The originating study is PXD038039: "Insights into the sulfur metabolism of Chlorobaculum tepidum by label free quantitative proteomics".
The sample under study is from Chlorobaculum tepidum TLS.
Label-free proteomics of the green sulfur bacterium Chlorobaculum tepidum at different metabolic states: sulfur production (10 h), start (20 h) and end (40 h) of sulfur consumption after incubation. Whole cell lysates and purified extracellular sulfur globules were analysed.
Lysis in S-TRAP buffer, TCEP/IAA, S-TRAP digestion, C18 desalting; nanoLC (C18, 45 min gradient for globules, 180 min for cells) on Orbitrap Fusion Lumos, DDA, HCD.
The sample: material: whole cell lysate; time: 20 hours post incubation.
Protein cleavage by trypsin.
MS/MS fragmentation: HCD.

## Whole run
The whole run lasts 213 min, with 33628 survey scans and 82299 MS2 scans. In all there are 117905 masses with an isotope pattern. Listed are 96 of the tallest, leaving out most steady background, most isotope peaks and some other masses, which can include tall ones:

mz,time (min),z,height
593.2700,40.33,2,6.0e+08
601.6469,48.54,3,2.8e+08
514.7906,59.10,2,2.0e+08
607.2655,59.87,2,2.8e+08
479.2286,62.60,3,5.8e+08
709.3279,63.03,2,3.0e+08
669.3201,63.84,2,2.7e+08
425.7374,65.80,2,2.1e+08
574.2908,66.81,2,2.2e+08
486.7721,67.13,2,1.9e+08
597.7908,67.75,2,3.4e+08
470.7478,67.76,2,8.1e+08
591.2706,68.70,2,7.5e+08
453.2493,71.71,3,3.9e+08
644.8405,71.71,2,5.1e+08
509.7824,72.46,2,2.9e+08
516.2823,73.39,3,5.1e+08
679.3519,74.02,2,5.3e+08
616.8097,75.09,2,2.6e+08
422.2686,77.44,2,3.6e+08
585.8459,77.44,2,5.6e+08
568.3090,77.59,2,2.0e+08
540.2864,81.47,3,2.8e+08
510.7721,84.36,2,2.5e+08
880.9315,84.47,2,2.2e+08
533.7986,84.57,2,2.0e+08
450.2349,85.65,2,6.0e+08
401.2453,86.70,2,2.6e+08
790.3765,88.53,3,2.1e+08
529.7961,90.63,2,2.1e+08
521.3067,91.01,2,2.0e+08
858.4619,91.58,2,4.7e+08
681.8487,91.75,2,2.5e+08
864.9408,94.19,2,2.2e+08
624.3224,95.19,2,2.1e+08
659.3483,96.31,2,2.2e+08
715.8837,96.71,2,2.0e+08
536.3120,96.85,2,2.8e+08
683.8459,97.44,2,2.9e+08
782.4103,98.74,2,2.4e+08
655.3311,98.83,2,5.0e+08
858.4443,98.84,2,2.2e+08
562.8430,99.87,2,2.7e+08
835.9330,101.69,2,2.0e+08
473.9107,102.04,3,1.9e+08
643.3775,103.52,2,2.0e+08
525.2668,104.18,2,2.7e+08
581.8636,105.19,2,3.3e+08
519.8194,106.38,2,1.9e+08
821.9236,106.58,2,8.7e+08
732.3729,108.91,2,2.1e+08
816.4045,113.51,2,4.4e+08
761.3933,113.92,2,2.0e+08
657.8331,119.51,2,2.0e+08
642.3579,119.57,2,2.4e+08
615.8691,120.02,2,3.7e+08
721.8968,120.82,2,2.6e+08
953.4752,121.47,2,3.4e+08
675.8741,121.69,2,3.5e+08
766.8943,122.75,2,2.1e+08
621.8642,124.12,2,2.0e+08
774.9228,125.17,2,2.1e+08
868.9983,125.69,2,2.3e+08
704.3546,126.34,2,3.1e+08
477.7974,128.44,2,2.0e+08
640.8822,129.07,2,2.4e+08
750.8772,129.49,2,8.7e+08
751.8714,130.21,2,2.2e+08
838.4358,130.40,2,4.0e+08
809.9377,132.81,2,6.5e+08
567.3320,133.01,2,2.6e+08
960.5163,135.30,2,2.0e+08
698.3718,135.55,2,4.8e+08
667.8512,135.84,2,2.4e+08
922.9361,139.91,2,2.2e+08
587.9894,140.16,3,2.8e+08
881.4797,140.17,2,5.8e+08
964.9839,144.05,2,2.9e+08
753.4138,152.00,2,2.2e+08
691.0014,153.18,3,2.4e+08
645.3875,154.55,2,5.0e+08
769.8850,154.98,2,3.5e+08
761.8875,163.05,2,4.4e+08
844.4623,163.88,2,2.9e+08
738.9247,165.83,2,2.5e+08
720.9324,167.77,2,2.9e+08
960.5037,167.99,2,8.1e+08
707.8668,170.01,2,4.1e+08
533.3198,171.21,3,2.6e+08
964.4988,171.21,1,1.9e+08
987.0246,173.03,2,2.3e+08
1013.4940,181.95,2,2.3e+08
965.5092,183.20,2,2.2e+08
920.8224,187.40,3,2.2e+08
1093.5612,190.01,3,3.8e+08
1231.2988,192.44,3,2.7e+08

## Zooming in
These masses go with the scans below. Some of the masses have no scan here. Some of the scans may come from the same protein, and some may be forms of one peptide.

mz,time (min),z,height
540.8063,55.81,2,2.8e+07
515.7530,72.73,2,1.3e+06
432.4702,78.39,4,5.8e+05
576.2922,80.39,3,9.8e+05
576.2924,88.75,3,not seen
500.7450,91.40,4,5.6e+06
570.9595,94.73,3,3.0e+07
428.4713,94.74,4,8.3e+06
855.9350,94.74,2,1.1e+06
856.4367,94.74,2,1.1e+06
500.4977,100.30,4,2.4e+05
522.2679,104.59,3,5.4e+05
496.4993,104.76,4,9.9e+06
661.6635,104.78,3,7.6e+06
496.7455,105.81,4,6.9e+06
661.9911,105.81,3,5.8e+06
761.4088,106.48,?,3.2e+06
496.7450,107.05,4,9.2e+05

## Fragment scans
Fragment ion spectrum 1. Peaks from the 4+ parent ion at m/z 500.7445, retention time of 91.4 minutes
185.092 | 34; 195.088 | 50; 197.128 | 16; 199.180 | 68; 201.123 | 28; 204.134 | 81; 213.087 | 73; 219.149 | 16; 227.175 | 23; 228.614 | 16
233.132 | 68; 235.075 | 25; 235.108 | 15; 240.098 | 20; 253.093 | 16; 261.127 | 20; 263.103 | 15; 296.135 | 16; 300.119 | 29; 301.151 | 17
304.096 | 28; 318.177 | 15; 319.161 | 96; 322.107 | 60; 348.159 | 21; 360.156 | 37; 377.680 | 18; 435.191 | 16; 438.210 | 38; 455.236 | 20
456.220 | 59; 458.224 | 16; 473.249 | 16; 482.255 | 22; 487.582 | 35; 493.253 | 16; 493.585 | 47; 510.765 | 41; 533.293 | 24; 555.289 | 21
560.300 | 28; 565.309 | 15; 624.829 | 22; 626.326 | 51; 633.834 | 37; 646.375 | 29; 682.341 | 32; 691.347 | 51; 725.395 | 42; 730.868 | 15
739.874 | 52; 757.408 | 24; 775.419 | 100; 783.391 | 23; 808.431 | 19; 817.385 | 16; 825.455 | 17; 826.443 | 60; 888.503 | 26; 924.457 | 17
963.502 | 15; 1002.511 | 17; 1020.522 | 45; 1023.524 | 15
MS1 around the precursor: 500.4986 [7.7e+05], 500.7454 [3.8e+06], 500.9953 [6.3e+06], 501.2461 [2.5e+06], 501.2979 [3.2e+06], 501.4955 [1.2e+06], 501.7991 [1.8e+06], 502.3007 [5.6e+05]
Possible sequences:
1. SSM(+15.99)ISPDFVGHTVAVHN(+0.98)GK [98%]
Protein: Small ribosomal subunit protein uS19 (rpsS, Q8KAH6)
Assignments:
- int SP, 185.092
- int GH, 195.088
- int IS, 201.123
- y2, 204.134
- int PD, 213.087
- y4++, 228.614
- int M(+15.99)I-CO, 233.132
- int SM(+15.99), 235.075
- int DF-CO, 235.108
- int HN(+0.98), 253.093
- int M(+15.99)I, 261.127
- int DF, 263.103
- int GHT, 296.135
- int SPD, 300.119
- y3-H2O, 301.151
- b3-H2O, 304.096
- y3, 319.161
- b3, 322.107
- int SM(+15.99)I, 348.159
- int PDF, 360.156
- b4, 435.191
- y4-H2O, 438.210
- y4, 456.220
- b5-CH4SO, 458.224
- y9-H2O++, 473.249
- y9++, 482.255
- y14+++, 493.585
- y10++, 510.765
- y5, 555.289
- y11++, 560.300
- y12-H2O++, 624.829
- y6, 626.326
- y12++, 633.834
- y13-H2O++, 682.341
- y13++, 691.347
- y7, 725.395
- y14-H2O++, 730.868
- y14++, 739.874
- y15++, 783.391
- y8-H2O, 808.431
- y8, 826.443
- y9, 963.502
- y10-H2O, 1002.511
- y10, 1020.522

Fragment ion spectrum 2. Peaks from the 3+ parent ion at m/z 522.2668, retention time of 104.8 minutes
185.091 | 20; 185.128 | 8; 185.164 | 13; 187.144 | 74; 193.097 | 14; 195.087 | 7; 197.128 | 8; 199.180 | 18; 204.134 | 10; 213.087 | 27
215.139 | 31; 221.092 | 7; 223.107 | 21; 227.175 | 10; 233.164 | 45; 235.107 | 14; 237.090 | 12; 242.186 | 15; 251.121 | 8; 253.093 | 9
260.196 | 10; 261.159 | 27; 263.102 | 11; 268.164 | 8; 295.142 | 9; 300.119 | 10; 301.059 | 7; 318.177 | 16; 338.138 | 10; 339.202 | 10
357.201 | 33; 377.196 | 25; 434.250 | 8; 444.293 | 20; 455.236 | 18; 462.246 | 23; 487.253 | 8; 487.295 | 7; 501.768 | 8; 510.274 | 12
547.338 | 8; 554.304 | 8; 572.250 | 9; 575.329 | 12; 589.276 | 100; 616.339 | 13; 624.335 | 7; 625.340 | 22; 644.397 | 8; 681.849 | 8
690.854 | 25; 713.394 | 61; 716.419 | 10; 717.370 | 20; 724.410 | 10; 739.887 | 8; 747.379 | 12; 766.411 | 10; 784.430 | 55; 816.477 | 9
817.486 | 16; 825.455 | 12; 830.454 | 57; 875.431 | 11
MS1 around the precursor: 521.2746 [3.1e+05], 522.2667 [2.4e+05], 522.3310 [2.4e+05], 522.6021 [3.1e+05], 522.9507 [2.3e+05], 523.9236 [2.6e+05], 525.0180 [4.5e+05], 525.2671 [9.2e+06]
Possible sequences:
1. SPDFVGHTVAVHNGK [99%]
Protein: Small ribosomal subunit protein uS19 (rpsS, Q8KAH6)
Assignments:
- b2, 185.091
- y2, 204.134
- b3, 300.119
- y3, 318.177
- y4, 455.236
- y10++, 510.274
- y5, 554.304
- y12-H2O++, 624.335
- y6, 625.340
- y13-H2O++, 681.849
- y13++, 690.854
- y7, 724.410
- y8, 825.455

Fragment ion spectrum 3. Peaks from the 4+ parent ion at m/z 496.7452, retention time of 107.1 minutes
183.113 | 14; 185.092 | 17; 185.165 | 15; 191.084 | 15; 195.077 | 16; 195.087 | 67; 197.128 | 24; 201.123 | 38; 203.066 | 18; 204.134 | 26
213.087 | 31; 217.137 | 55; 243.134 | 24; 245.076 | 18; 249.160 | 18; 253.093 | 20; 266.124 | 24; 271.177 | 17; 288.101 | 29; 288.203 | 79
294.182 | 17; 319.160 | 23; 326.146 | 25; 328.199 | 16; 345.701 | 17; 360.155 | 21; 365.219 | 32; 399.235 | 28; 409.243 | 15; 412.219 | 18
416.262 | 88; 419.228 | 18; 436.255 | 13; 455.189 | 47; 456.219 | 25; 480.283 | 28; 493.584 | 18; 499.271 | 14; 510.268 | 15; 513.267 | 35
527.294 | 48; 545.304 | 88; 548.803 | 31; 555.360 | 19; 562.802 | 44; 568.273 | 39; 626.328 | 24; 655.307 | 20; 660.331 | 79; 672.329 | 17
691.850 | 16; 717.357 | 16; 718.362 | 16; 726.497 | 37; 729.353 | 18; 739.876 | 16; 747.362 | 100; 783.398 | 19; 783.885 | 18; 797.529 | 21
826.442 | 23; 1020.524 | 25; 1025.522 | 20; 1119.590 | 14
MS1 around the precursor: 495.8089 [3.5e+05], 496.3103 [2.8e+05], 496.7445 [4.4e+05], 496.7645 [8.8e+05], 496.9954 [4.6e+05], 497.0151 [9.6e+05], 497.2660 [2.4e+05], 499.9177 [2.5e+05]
Compared with scan 1, the neutral mass is about 16.00 Da lighter. The peaks in common include that scan's y3, y4, y6, y8, y10, y14++, y14+++ and y15++.
Possible sequences:
1. SSMISPDFVGHTVAVHN(+0.98)GK [90%]
Protein: Small ribosomal subunit protein uS19 (rpsS, Q8KAH6)
Assignments:
- y2, 204.134
- b3-H2O, 288.101
- y3, 319.160
- y4, 456.219
- y14+++, 493.584
- y6, 626.328
- y14++, 739.876
- y15++, 783.398
- y8, 826.442
- y10, 1020.524
- y11, 1119.590

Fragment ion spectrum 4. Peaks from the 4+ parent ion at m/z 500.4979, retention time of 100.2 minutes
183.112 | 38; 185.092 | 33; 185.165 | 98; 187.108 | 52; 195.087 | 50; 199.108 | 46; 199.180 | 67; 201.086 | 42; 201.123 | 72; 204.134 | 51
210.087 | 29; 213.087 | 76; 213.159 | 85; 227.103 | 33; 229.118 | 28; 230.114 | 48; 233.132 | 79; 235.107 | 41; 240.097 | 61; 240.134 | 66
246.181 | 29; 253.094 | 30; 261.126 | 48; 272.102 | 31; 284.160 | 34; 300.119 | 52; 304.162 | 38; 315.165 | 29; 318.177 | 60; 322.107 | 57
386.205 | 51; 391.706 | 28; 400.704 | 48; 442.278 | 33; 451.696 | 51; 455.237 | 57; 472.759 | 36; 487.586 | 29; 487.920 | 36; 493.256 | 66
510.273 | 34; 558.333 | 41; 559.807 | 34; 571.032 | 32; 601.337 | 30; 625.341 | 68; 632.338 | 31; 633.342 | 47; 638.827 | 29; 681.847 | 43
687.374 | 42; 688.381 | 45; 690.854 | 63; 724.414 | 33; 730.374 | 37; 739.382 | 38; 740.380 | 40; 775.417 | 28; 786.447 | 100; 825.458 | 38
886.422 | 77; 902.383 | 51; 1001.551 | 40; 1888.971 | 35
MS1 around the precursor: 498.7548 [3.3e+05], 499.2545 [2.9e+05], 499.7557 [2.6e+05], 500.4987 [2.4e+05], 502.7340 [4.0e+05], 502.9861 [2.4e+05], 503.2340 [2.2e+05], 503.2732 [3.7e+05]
Against scan 1, this peptide measures about 0.99 Da lighter. Shared peaks include scan 1's b3 and y2. Moved by the same mass: scan 1's y3 to 318.177, y4 to 455.237, y6 to 625.341, y7 to 724.414, y8 to 825.458.
Possible sequences:
1. SSM(+15.99)ISPDFVGHTVAVHNGK [99%]
Protein: Small ribosomal subunit protein uS19 (rpsS, Q8KAH6)
Assignments:
- y2-NH3, 187.108
- y2, 204.134
- int SPD, 300.119
- y3, 318.177
- b3, 322.107
- y4, 455.237
- y9-H2O++, 472.759
- y14+++, 493.256
- y10++, 510.273
- y11++, 559.807
- y6, 625.341
- y12++, 633.342
- y13-H2O++, 681.847
- y13++, 690.854
- y7, 724.414
- y14-H2O++, 730.374
- y14++, 739.382
- y8, 825.458

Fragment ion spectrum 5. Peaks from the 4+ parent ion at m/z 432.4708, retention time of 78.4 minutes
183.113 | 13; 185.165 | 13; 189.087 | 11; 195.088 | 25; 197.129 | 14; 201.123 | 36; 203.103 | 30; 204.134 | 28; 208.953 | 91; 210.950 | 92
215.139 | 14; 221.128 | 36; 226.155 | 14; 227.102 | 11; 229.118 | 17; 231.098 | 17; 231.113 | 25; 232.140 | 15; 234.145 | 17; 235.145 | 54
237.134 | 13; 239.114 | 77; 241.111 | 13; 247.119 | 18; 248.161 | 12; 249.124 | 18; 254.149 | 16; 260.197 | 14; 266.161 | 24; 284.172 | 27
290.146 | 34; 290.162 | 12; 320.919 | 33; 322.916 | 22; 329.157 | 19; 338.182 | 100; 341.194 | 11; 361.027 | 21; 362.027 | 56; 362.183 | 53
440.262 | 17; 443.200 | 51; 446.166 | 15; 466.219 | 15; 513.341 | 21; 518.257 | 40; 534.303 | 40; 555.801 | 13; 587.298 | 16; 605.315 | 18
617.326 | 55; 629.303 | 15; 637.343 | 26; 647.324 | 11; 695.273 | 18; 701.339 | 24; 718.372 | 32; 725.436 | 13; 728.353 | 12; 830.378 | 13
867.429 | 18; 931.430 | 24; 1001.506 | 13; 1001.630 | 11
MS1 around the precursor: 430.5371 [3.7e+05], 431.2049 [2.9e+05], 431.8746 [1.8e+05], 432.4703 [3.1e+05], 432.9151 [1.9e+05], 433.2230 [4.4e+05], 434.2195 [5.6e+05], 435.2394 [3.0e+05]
Possible sequences:
1. THVPVYVTENM(+15.99)VGHK [99%]
Protein: Small ribosomal subunit protein uS19 (rpsS, Q8KAH6)
Assignments:
- b2, 239.114
- y2-H2O, 266.161
- y2, 284.172
- b3, 338.182
- y3, 341.194
- y4, 440.262
- y8++, 466.219
- b5, 534.303
- y5, 587.298
- y6-CH4SO, 637.343
- y6, 701.339
- y7, 830.378
- y8-CH4SO, 867.429
- y8, 931.430

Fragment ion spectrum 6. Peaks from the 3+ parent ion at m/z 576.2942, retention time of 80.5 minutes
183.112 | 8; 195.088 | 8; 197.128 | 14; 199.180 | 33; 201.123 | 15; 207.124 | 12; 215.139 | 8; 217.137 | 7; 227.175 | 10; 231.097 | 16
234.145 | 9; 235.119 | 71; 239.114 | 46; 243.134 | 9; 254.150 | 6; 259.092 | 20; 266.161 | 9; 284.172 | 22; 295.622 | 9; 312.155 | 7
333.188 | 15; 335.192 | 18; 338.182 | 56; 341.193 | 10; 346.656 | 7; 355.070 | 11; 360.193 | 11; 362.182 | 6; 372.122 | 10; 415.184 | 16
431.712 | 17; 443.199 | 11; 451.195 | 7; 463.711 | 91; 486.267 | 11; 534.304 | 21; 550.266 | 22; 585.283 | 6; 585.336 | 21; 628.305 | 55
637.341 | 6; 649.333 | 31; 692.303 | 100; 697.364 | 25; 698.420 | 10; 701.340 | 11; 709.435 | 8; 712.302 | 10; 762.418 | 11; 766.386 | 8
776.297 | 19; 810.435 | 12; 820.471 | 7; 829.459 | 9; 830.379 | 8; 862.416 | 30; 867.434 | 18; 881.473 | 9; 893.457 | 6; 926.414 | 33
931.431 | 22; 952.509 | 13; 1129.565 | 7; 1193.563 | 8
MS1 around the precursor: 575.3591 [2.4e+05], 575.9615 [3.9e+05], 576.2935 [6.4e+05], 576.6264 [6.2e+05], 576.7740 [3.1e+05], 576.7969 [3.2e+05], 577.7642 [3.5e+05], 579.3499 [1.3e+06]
The same neutral mass as scan 5, in a different charge state, but 2 min later. Recurring here: that scan's b2, b3, b5, y2, y3, y6, y7 and y8.
Possible sequences:
1. THVPVYVTENM(+15.99)VGHK [90%]
Protein: Small ribosomal subunit protein uS19 (rpsS, Q8KAH6)
Assignments:
- b2, 239.114
- y2-H2O, 266.161
- y2, 284.172
- b3, 338.182
- y3, 341.193
- b5, 534.304
- y6-CH4SO, 637.341
- b6, 697.364
- y6, 701.340
- y7-CH4SO, 766.386
- y7, 830.379
- y8-CH4SO, 867.434
- y8, 931.431
- y10-CH4SO, 1129.565
- y10, 1193.563

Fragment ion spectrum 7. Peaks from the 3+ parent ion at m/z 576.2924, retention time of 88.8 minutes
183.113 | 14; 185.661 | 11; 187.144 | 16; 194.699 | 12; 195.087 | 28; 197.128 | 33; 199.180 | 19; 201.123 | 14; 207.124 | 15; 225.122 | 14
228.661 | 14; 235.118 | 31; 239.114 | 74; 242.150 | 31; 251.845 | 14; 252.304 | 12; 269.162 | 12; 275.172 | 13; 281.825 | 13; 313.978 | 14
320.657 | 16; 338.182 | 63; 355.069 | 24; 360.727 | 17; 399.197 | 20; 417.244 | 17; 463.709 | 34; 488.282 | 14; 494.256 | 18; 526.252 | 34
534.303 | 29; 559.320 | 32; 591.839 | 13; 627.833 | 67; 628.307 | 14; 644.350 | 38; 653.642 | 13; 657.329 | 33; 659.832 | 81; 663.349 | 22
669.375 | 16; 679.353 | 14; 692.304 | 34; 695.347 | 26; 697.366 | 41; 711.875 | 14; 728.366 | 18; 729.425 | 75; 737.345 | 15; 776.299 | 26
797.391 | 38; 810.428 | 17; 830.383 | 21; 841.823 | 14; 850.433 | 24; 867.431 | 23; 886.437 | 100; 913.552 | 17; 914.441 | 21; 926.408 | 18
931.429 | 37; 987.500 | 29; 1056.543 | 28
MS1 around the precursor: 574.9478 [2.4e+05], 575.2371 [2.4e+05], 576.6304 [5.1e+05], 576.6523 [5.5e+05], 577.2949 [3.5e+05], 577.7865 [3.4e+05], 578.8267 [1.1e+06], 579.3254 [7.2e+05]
The same neutral mass as scan 5, in a different charge state, but 10 min later. Shared peaks include that scan's b2, b3, b5, y7 and y8.
Possible sequences:
1. THVPVYVTENM(+15.99)VGHK [90%]
Protein: Small ribosomal subunit protein uS19 (rpsS, Q8KAH6)
Assignments:
- b2, 239.114
- b3, 338.182
- b5, 534.303
- y12-CH4SO++, 663.349
- a6, 669.375
- b6-H2O, 679.353
- y12++, 695.347
- b6, 697.366
- y7, 830.383
- y8-CH4SO, 867.431
- y8, 931.429

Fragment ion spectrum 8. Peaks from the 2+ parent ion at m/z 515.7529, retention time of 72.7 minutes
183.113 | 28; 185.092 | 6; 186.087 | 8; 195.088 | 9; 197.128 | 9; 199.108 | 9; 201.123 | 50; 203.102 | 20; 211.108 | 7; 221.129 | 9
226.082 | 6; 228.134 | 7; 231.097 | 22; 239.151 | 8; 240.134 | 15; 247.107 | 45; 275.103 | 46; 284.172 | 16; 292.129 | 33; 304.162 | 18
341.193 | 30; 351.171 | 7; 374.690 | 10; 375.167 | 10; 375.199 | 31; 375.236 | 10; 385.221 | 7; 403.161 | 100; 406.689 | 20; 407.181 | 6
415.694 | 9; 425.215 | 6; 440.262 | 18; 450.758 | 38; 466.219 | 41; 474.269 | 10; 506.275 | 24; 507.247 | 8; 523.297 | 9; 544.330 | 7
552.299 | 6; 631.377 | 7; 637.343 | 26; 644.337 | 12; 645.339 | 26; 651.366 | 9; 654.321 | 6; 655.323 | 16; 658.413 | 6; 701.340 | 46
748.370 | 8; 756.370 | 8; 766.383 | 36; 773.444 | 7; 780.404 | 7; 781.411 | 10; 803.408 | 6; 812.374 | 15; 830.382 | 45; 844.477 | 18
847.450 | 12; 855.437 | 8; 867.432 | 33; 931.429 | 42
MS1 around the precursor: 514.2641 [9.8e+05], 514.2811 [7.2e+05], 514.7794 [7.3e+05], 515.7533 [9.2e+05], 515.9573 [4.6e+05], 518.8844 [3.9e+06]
Against scan 5, the neutral mass is about 696.36 Da lighter. The peaks in common include scan 5's y2, y3, y4, y6, y7, y8 and y8++.
Possible sequences:
1. VTENM(+15.99)VGHK [99%]
Protein: Small ribosomal subunit protein uS19 (rpsS, Q8KAH6)
Assignments:
- b2-H2O, 183.113
- b2, 201.123
- y2, 284.172
- y3, 341.193
- y6++, 351.171
- y7-H2O++, 406.689
- y7-NH3++, 407.181
- y7++, 415.694
- y4, 440.262
- y8++, 466.219
- y5-CH4SO, 523.297
- y6-CH4SO, 637.343
- y6, 701.340
- y7-CH4SO, 766.383
- y7-H2O, 812.374
- y7, 830.382
- y8-CH4SO, 867.432
- y8, 931.429

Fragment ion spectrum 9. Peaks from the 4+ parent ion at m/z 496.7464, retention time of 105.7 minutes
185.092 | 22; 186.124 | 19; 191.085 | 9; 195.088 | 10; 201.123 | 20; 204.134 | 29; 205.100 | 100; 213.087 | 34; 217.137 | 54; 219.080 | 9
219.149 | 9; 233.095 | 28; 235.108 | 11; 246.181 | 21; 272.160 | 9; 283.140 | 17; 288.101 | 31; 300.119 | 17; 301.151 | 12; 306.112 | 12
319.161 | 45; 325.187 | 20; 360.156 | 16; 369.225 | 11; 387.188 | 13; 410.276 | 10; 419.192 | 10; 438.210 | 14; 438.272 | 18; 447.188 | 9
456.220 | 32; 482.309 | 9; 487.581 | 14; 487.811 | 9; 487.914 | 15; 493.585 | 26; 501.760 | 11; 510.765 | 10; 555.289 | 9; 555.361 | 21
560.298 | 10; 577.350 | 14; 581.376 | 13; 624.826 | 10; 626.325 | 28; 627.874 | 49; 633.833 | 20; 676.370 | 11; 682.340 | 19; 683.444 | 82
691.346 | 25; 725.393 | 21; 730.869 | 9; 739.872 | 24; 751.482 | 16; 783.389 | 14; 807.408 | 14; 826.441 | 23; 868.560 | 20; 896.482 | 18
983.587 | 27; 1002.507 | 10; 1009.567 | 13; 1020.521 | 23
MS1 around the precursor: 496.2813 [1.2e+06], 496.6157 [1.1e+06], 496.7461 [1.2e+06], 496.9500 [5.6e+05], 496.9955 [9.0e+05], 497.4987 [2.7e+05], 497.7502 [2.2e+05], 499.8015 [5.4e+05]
The same precursor as scan 3. The peaks in common include that scan's y3, y4, y6, y8, y10, y14++, y14+++ and y15++.
Possible sequences:
1. SSMISPDFVGHTVAVHN(+0.98)GK [99%]
Protein: Small ribosomal subunit protein uS19 (rpsS, Q8KAH6)
Assignments:
- y2-H2O, 186.124
- y2, 204.134
- int TVA, 272.160
- b3-H2O, 288.101
- int SPD, 300.119
- y3-H2O, 301.151
- b3, 306.112
- y3, 319.161
- int PDF, 360.156
- b4, 419.192
- y4-H2O, 438.210
- int SPDF, 447.188
- y4, 456.220
- y14+++, 493.585
- y10-H2O++, 501.760
- y10++, 510.765
- y5, 555.289
- y11++, 560.298
- y12-H2O++, 624.826
- y6, 626.325
- y12++, 633.833
- y13-H2O++, 682.340
- y13++, 691.346
- y7, 725.393
- y14-H2O++, 730.869
- y14++, 739.872
- y15++, 783.389
- y8, 826.441
- y10-H2O, 1002.507
- y10, 1020.521

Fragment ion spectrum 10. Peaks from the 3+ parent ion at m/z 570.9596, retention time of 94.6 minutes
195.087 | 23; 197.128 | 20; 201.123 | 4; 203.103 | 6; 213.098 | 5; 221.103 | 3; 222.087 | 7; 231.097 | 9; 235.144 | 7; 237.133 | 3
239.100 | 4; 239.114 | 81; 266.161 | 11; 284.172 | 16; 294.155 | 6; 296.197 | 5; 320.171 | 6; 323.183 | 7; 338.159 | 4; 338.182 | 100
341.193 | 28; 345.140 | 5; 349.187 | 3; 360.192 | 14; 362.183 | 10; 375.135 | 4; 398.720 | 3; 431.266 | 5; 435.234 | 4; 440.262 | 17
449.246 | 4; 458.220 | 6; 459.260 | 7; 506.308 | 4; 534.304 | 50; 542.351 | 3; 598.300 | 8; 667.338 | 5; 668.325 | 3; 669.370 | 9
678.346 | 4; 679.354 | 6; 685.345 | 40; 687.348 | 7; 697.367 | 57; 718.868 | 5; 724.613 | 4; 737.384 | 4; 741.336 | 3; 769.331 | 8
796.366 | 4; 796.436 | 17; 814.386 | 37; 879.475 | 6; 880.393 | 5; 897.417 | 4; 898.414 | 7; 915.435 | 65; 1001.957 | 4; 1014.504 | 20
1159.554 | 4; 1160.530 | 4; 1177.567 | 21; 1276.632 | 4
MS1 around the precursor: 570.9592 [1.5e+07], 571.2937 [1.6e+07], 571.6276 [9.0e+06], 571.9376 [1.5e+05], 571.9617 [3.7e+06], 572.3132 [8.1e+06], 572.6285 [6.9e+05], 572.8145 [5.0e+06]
Compared with scan 5, this peptide measures about 16.00 Da lighter. The peaks in common include scan 5's b2, b3, b5, y2, y3 and y4. Moved by the same mass, divided by the ion's charge: that scan's y6 to 685.345, y7 to 814.386, y8 to 915.435, y8++ to 458.220.
Possible sequences:
1. THVPVYVTENMVGHK [99%]
Protein: Small ribosomal subunit protein uS19 (rpsS, Q8KAH6)
Assignments:
- int GH, 195.087
- int VP, 197.128
- int VT, 201.123
- int TE-CO, 203.103
- b2-H2O, 221.103
- int TE, 231.097
- int HV, 237.133
- b2, 239.114
- y2-H2O, 266.161
- y2, 284.172
- int VGH, 294.155
- int VPV, 296.197
- b3-H2O, 320.171
- y3-H2O, 323.183
- b3, 338.182
- y3, 341.193
- int TEN, 345.140
- b6++, 349.187
- int PVY, 360.192
- int ENM, 375.135
- b7++, 398.720
- b4, 435.234
- y4, 440.262
- b8++, 449.246
- y8++, 458.220
- int VPVY, 459.260
- a5, 506.308
- b5, 534.304
- y6-NH3, 668.325
- a6, 669.370
- y12-H2O++, 678.346
- b6-H2O, 679.354
- y6, 685.345
- y12++, 687.348
- b6, 697.367
- b7, 796.436
- y7, 814.386
- b8-H2O, 879.475
- y8-H2O, 897.417
- y8-NH3, 898.414
- y8, 915.435
- y9, 1014.504
- y10-H2O, 1159.554
- y10-NH3, 1160.530
- y10, 1177.567
- y11, 1276.632

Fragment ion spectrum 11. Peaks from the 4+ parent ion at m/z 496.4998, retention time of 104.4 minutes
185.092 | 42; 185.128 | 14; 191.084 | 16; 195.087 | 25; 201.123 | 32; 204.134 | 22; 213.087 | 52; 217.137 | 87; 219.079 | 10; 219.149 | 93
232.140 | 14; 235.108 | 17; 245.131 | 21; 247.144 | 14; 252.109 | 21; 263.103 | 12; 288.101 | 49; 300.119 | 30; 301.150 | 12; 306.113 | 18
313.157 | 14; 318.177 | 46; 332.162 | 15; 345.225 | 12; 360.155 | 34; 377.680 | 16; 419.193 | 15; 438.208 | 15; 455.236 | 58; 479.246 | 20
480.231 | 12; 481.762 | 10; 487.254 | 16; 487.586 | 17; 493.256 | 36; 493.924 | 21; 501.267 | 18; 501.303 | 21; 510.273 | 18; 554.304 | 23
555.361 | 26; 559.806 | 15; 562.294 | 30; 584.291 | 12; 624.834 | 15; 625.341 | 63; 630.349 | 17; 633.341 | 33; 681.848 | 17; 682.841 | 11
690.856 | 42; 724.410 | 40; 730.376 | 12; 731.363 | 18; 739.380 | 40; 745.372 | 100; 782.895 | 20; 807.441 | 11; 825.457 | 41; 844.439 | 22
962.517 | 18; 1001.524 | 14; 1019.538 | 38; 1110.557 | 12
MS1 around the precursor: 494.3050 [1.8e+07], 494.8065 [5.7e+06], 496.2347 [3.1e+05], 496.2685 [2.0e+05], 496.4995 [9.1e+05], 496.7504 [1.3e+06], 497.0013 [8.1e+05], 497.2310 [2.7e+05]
Compared with scan 3, this peptide measures about 0.98 Da lighter. The peaks in common include that scan's y2. Moved by the same mass: that scan's y3 to 318.177, y4 to 455.236, y6 to 625.341, y8 to 825.457, y10 to 1019.538.
Possible sequences:
1. SSMISPDFVGHTVAVHNGK [99%]
Protein: Small ribosomal subunit protein uS19 (rpsS, Q8KAH6)
Assignments:
- int SP, 185.092
- int SM-CO, 191.084
- int GH, 195.087
- int IS, 201.123
- y2, 204.134
- int PD, 213.087
- int MI-CO, 217.137
- int SM, 219.079
- int FV-CO, 219.149
- int DF-CO, 235.108
- int MI, 245.131
- int FV, 247.144
- int HN, 252.109
- int DF, 263.103
- b3-H2O, 288.101
- int SPD, 300.119
- y3-NH3, 301.150
- b3, 306.113
- y3, 318.177
- int SMI, 332.162
- int PDF, 360.155
- b4, 419.193
- y4-NH3, 438.208
- y4, 455.236
- y9++, 481.762
- y14+++, 493.256
- y10-H2O++, 501.267
- y10++, 510.273
- y5, 554.304
- y11++, 559.806
- y12-NH3++, 624.834
- y6, 625.341
- y12++, 633.341
- y13-H2O++, 681.848
- y13++, 690.856
- y7, 724.410
- y14-H2O++, 730.376
- y14++, 739.380
- y15++, 782.895
- y8-H2O, 807.441
- y8, 825.457
- y9, 962.517
- y10-H2O, 1001.524
- y10, 1019.538

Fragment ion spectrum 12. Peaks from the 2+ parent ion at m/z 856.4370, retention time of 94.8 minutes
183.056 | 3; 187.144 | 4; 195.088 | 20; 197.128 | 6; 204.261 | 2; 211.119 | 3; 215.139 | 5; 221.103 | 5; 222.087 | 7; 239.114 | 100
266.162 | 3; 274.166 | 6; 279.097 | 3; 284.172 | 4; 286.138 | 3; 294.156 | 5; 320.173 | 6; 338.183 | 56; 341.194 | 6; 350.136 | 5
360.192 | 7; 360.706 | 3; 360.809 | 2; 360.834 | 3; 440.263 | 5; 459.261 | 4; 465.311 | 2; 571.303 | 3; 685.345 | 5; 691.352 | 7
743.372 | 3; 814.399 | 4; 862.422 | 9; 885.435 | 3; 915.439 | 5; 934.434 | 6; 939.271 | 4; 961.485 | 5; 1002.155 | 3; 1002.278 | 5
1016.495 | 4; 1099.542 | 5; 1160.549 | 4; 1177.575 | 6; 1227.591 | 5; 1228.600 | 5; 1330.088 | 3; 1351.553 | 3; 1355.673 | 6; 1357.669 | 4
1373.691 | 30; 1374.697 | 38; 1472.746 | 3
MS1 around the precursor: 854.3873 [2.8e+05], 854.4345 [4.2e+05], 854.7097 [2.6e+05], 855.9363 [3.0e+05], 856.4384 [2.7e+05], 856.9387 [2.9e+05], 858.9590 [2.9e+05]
Possible sequences:
1. THVPVYVTENMVGHK as its M+1 isotope [99%]
Protein: Small ribosomal subunit protein uS19 (rpsS, Q8KAH6)
Assignments:
- int GH, 195.088
- int VP, 197.128
- a2, 211.119
- b2-H2O, 221.103
- b2, 239.114
- y2-H2O, 266.162
- y2, 284.172
- int VGH, 294.156
- b3-H2O, 320.173
- b3, 338.183
- y3, 341.194
- int PVY, 360.192
- y4, 440.263
- int VPVY, 459.261
- y5, 571.303
- y6, 685.345
- y8, 915.439
- y10-NH3, 1160.549
- y10, 1177.575
- y12-H2O, 1355.673
- y12, 1373.691
- y12 iso1, 1374.697

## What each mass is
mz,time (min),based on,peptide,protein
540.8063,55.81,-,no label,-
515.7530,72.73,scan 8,VTENM(+15.99)VGHK,rpsS
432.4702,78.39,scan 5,THVPVYVTENM(+15.99)VGHK,rpsS
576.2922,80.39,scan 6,THVPVYVTENM(+15.99)VGHK,rpsS
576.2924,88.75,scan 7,THVPVYVTENM(+15.99)VGHK,rpsS
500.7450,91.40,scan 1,SSM(+15.99)ISPDFVGHTVAVHN(+0.98)GK,rpsS
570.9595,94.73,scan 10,THVPVYVTENMVGHK,rpsS
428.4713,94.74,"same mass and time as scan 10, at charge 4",THVPVYVTENMVGHK,rpsS
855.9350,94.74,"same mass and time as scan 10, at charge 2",THVPVYVTENMVGHK,rpsS
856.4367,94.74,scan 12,THVPVYVTENMVGHK as its M+1 isotope,rpsS
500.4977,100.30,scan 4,SSM(+15.99)ISPDFVGHTVAVHNGK,rpsS
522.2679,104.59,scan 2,SPDFVGHTVAVHNGK,rpsS
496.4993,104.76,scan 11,SSMISPDFVGHTVAVHNGK,rpsS
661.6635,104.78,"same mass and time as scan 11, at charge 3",SSMISPDFVGHTVAVHNGK,rpsS
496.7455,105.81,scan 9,SSMISPDFVGHTVAVHN(+0.98)GK,rpsS
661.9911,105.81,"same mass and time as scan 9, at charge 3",SSMISPDFVGHTVAVHN(+0.98)GK,rpsS
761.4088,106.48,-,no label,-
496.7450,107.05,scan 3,SSMISPDFVGHTVAVHN(+0.98)GK,rpsS

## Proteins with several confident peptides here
- Scans 1, 2, 3, 4, 5, 6, 7, 8, 9, 10, 11 and 12: 4 peptides of Small ribosomal subunit protein uS19 (rpsS, Q8KAH6). These scans cover residues 37-70 of its 98 residues.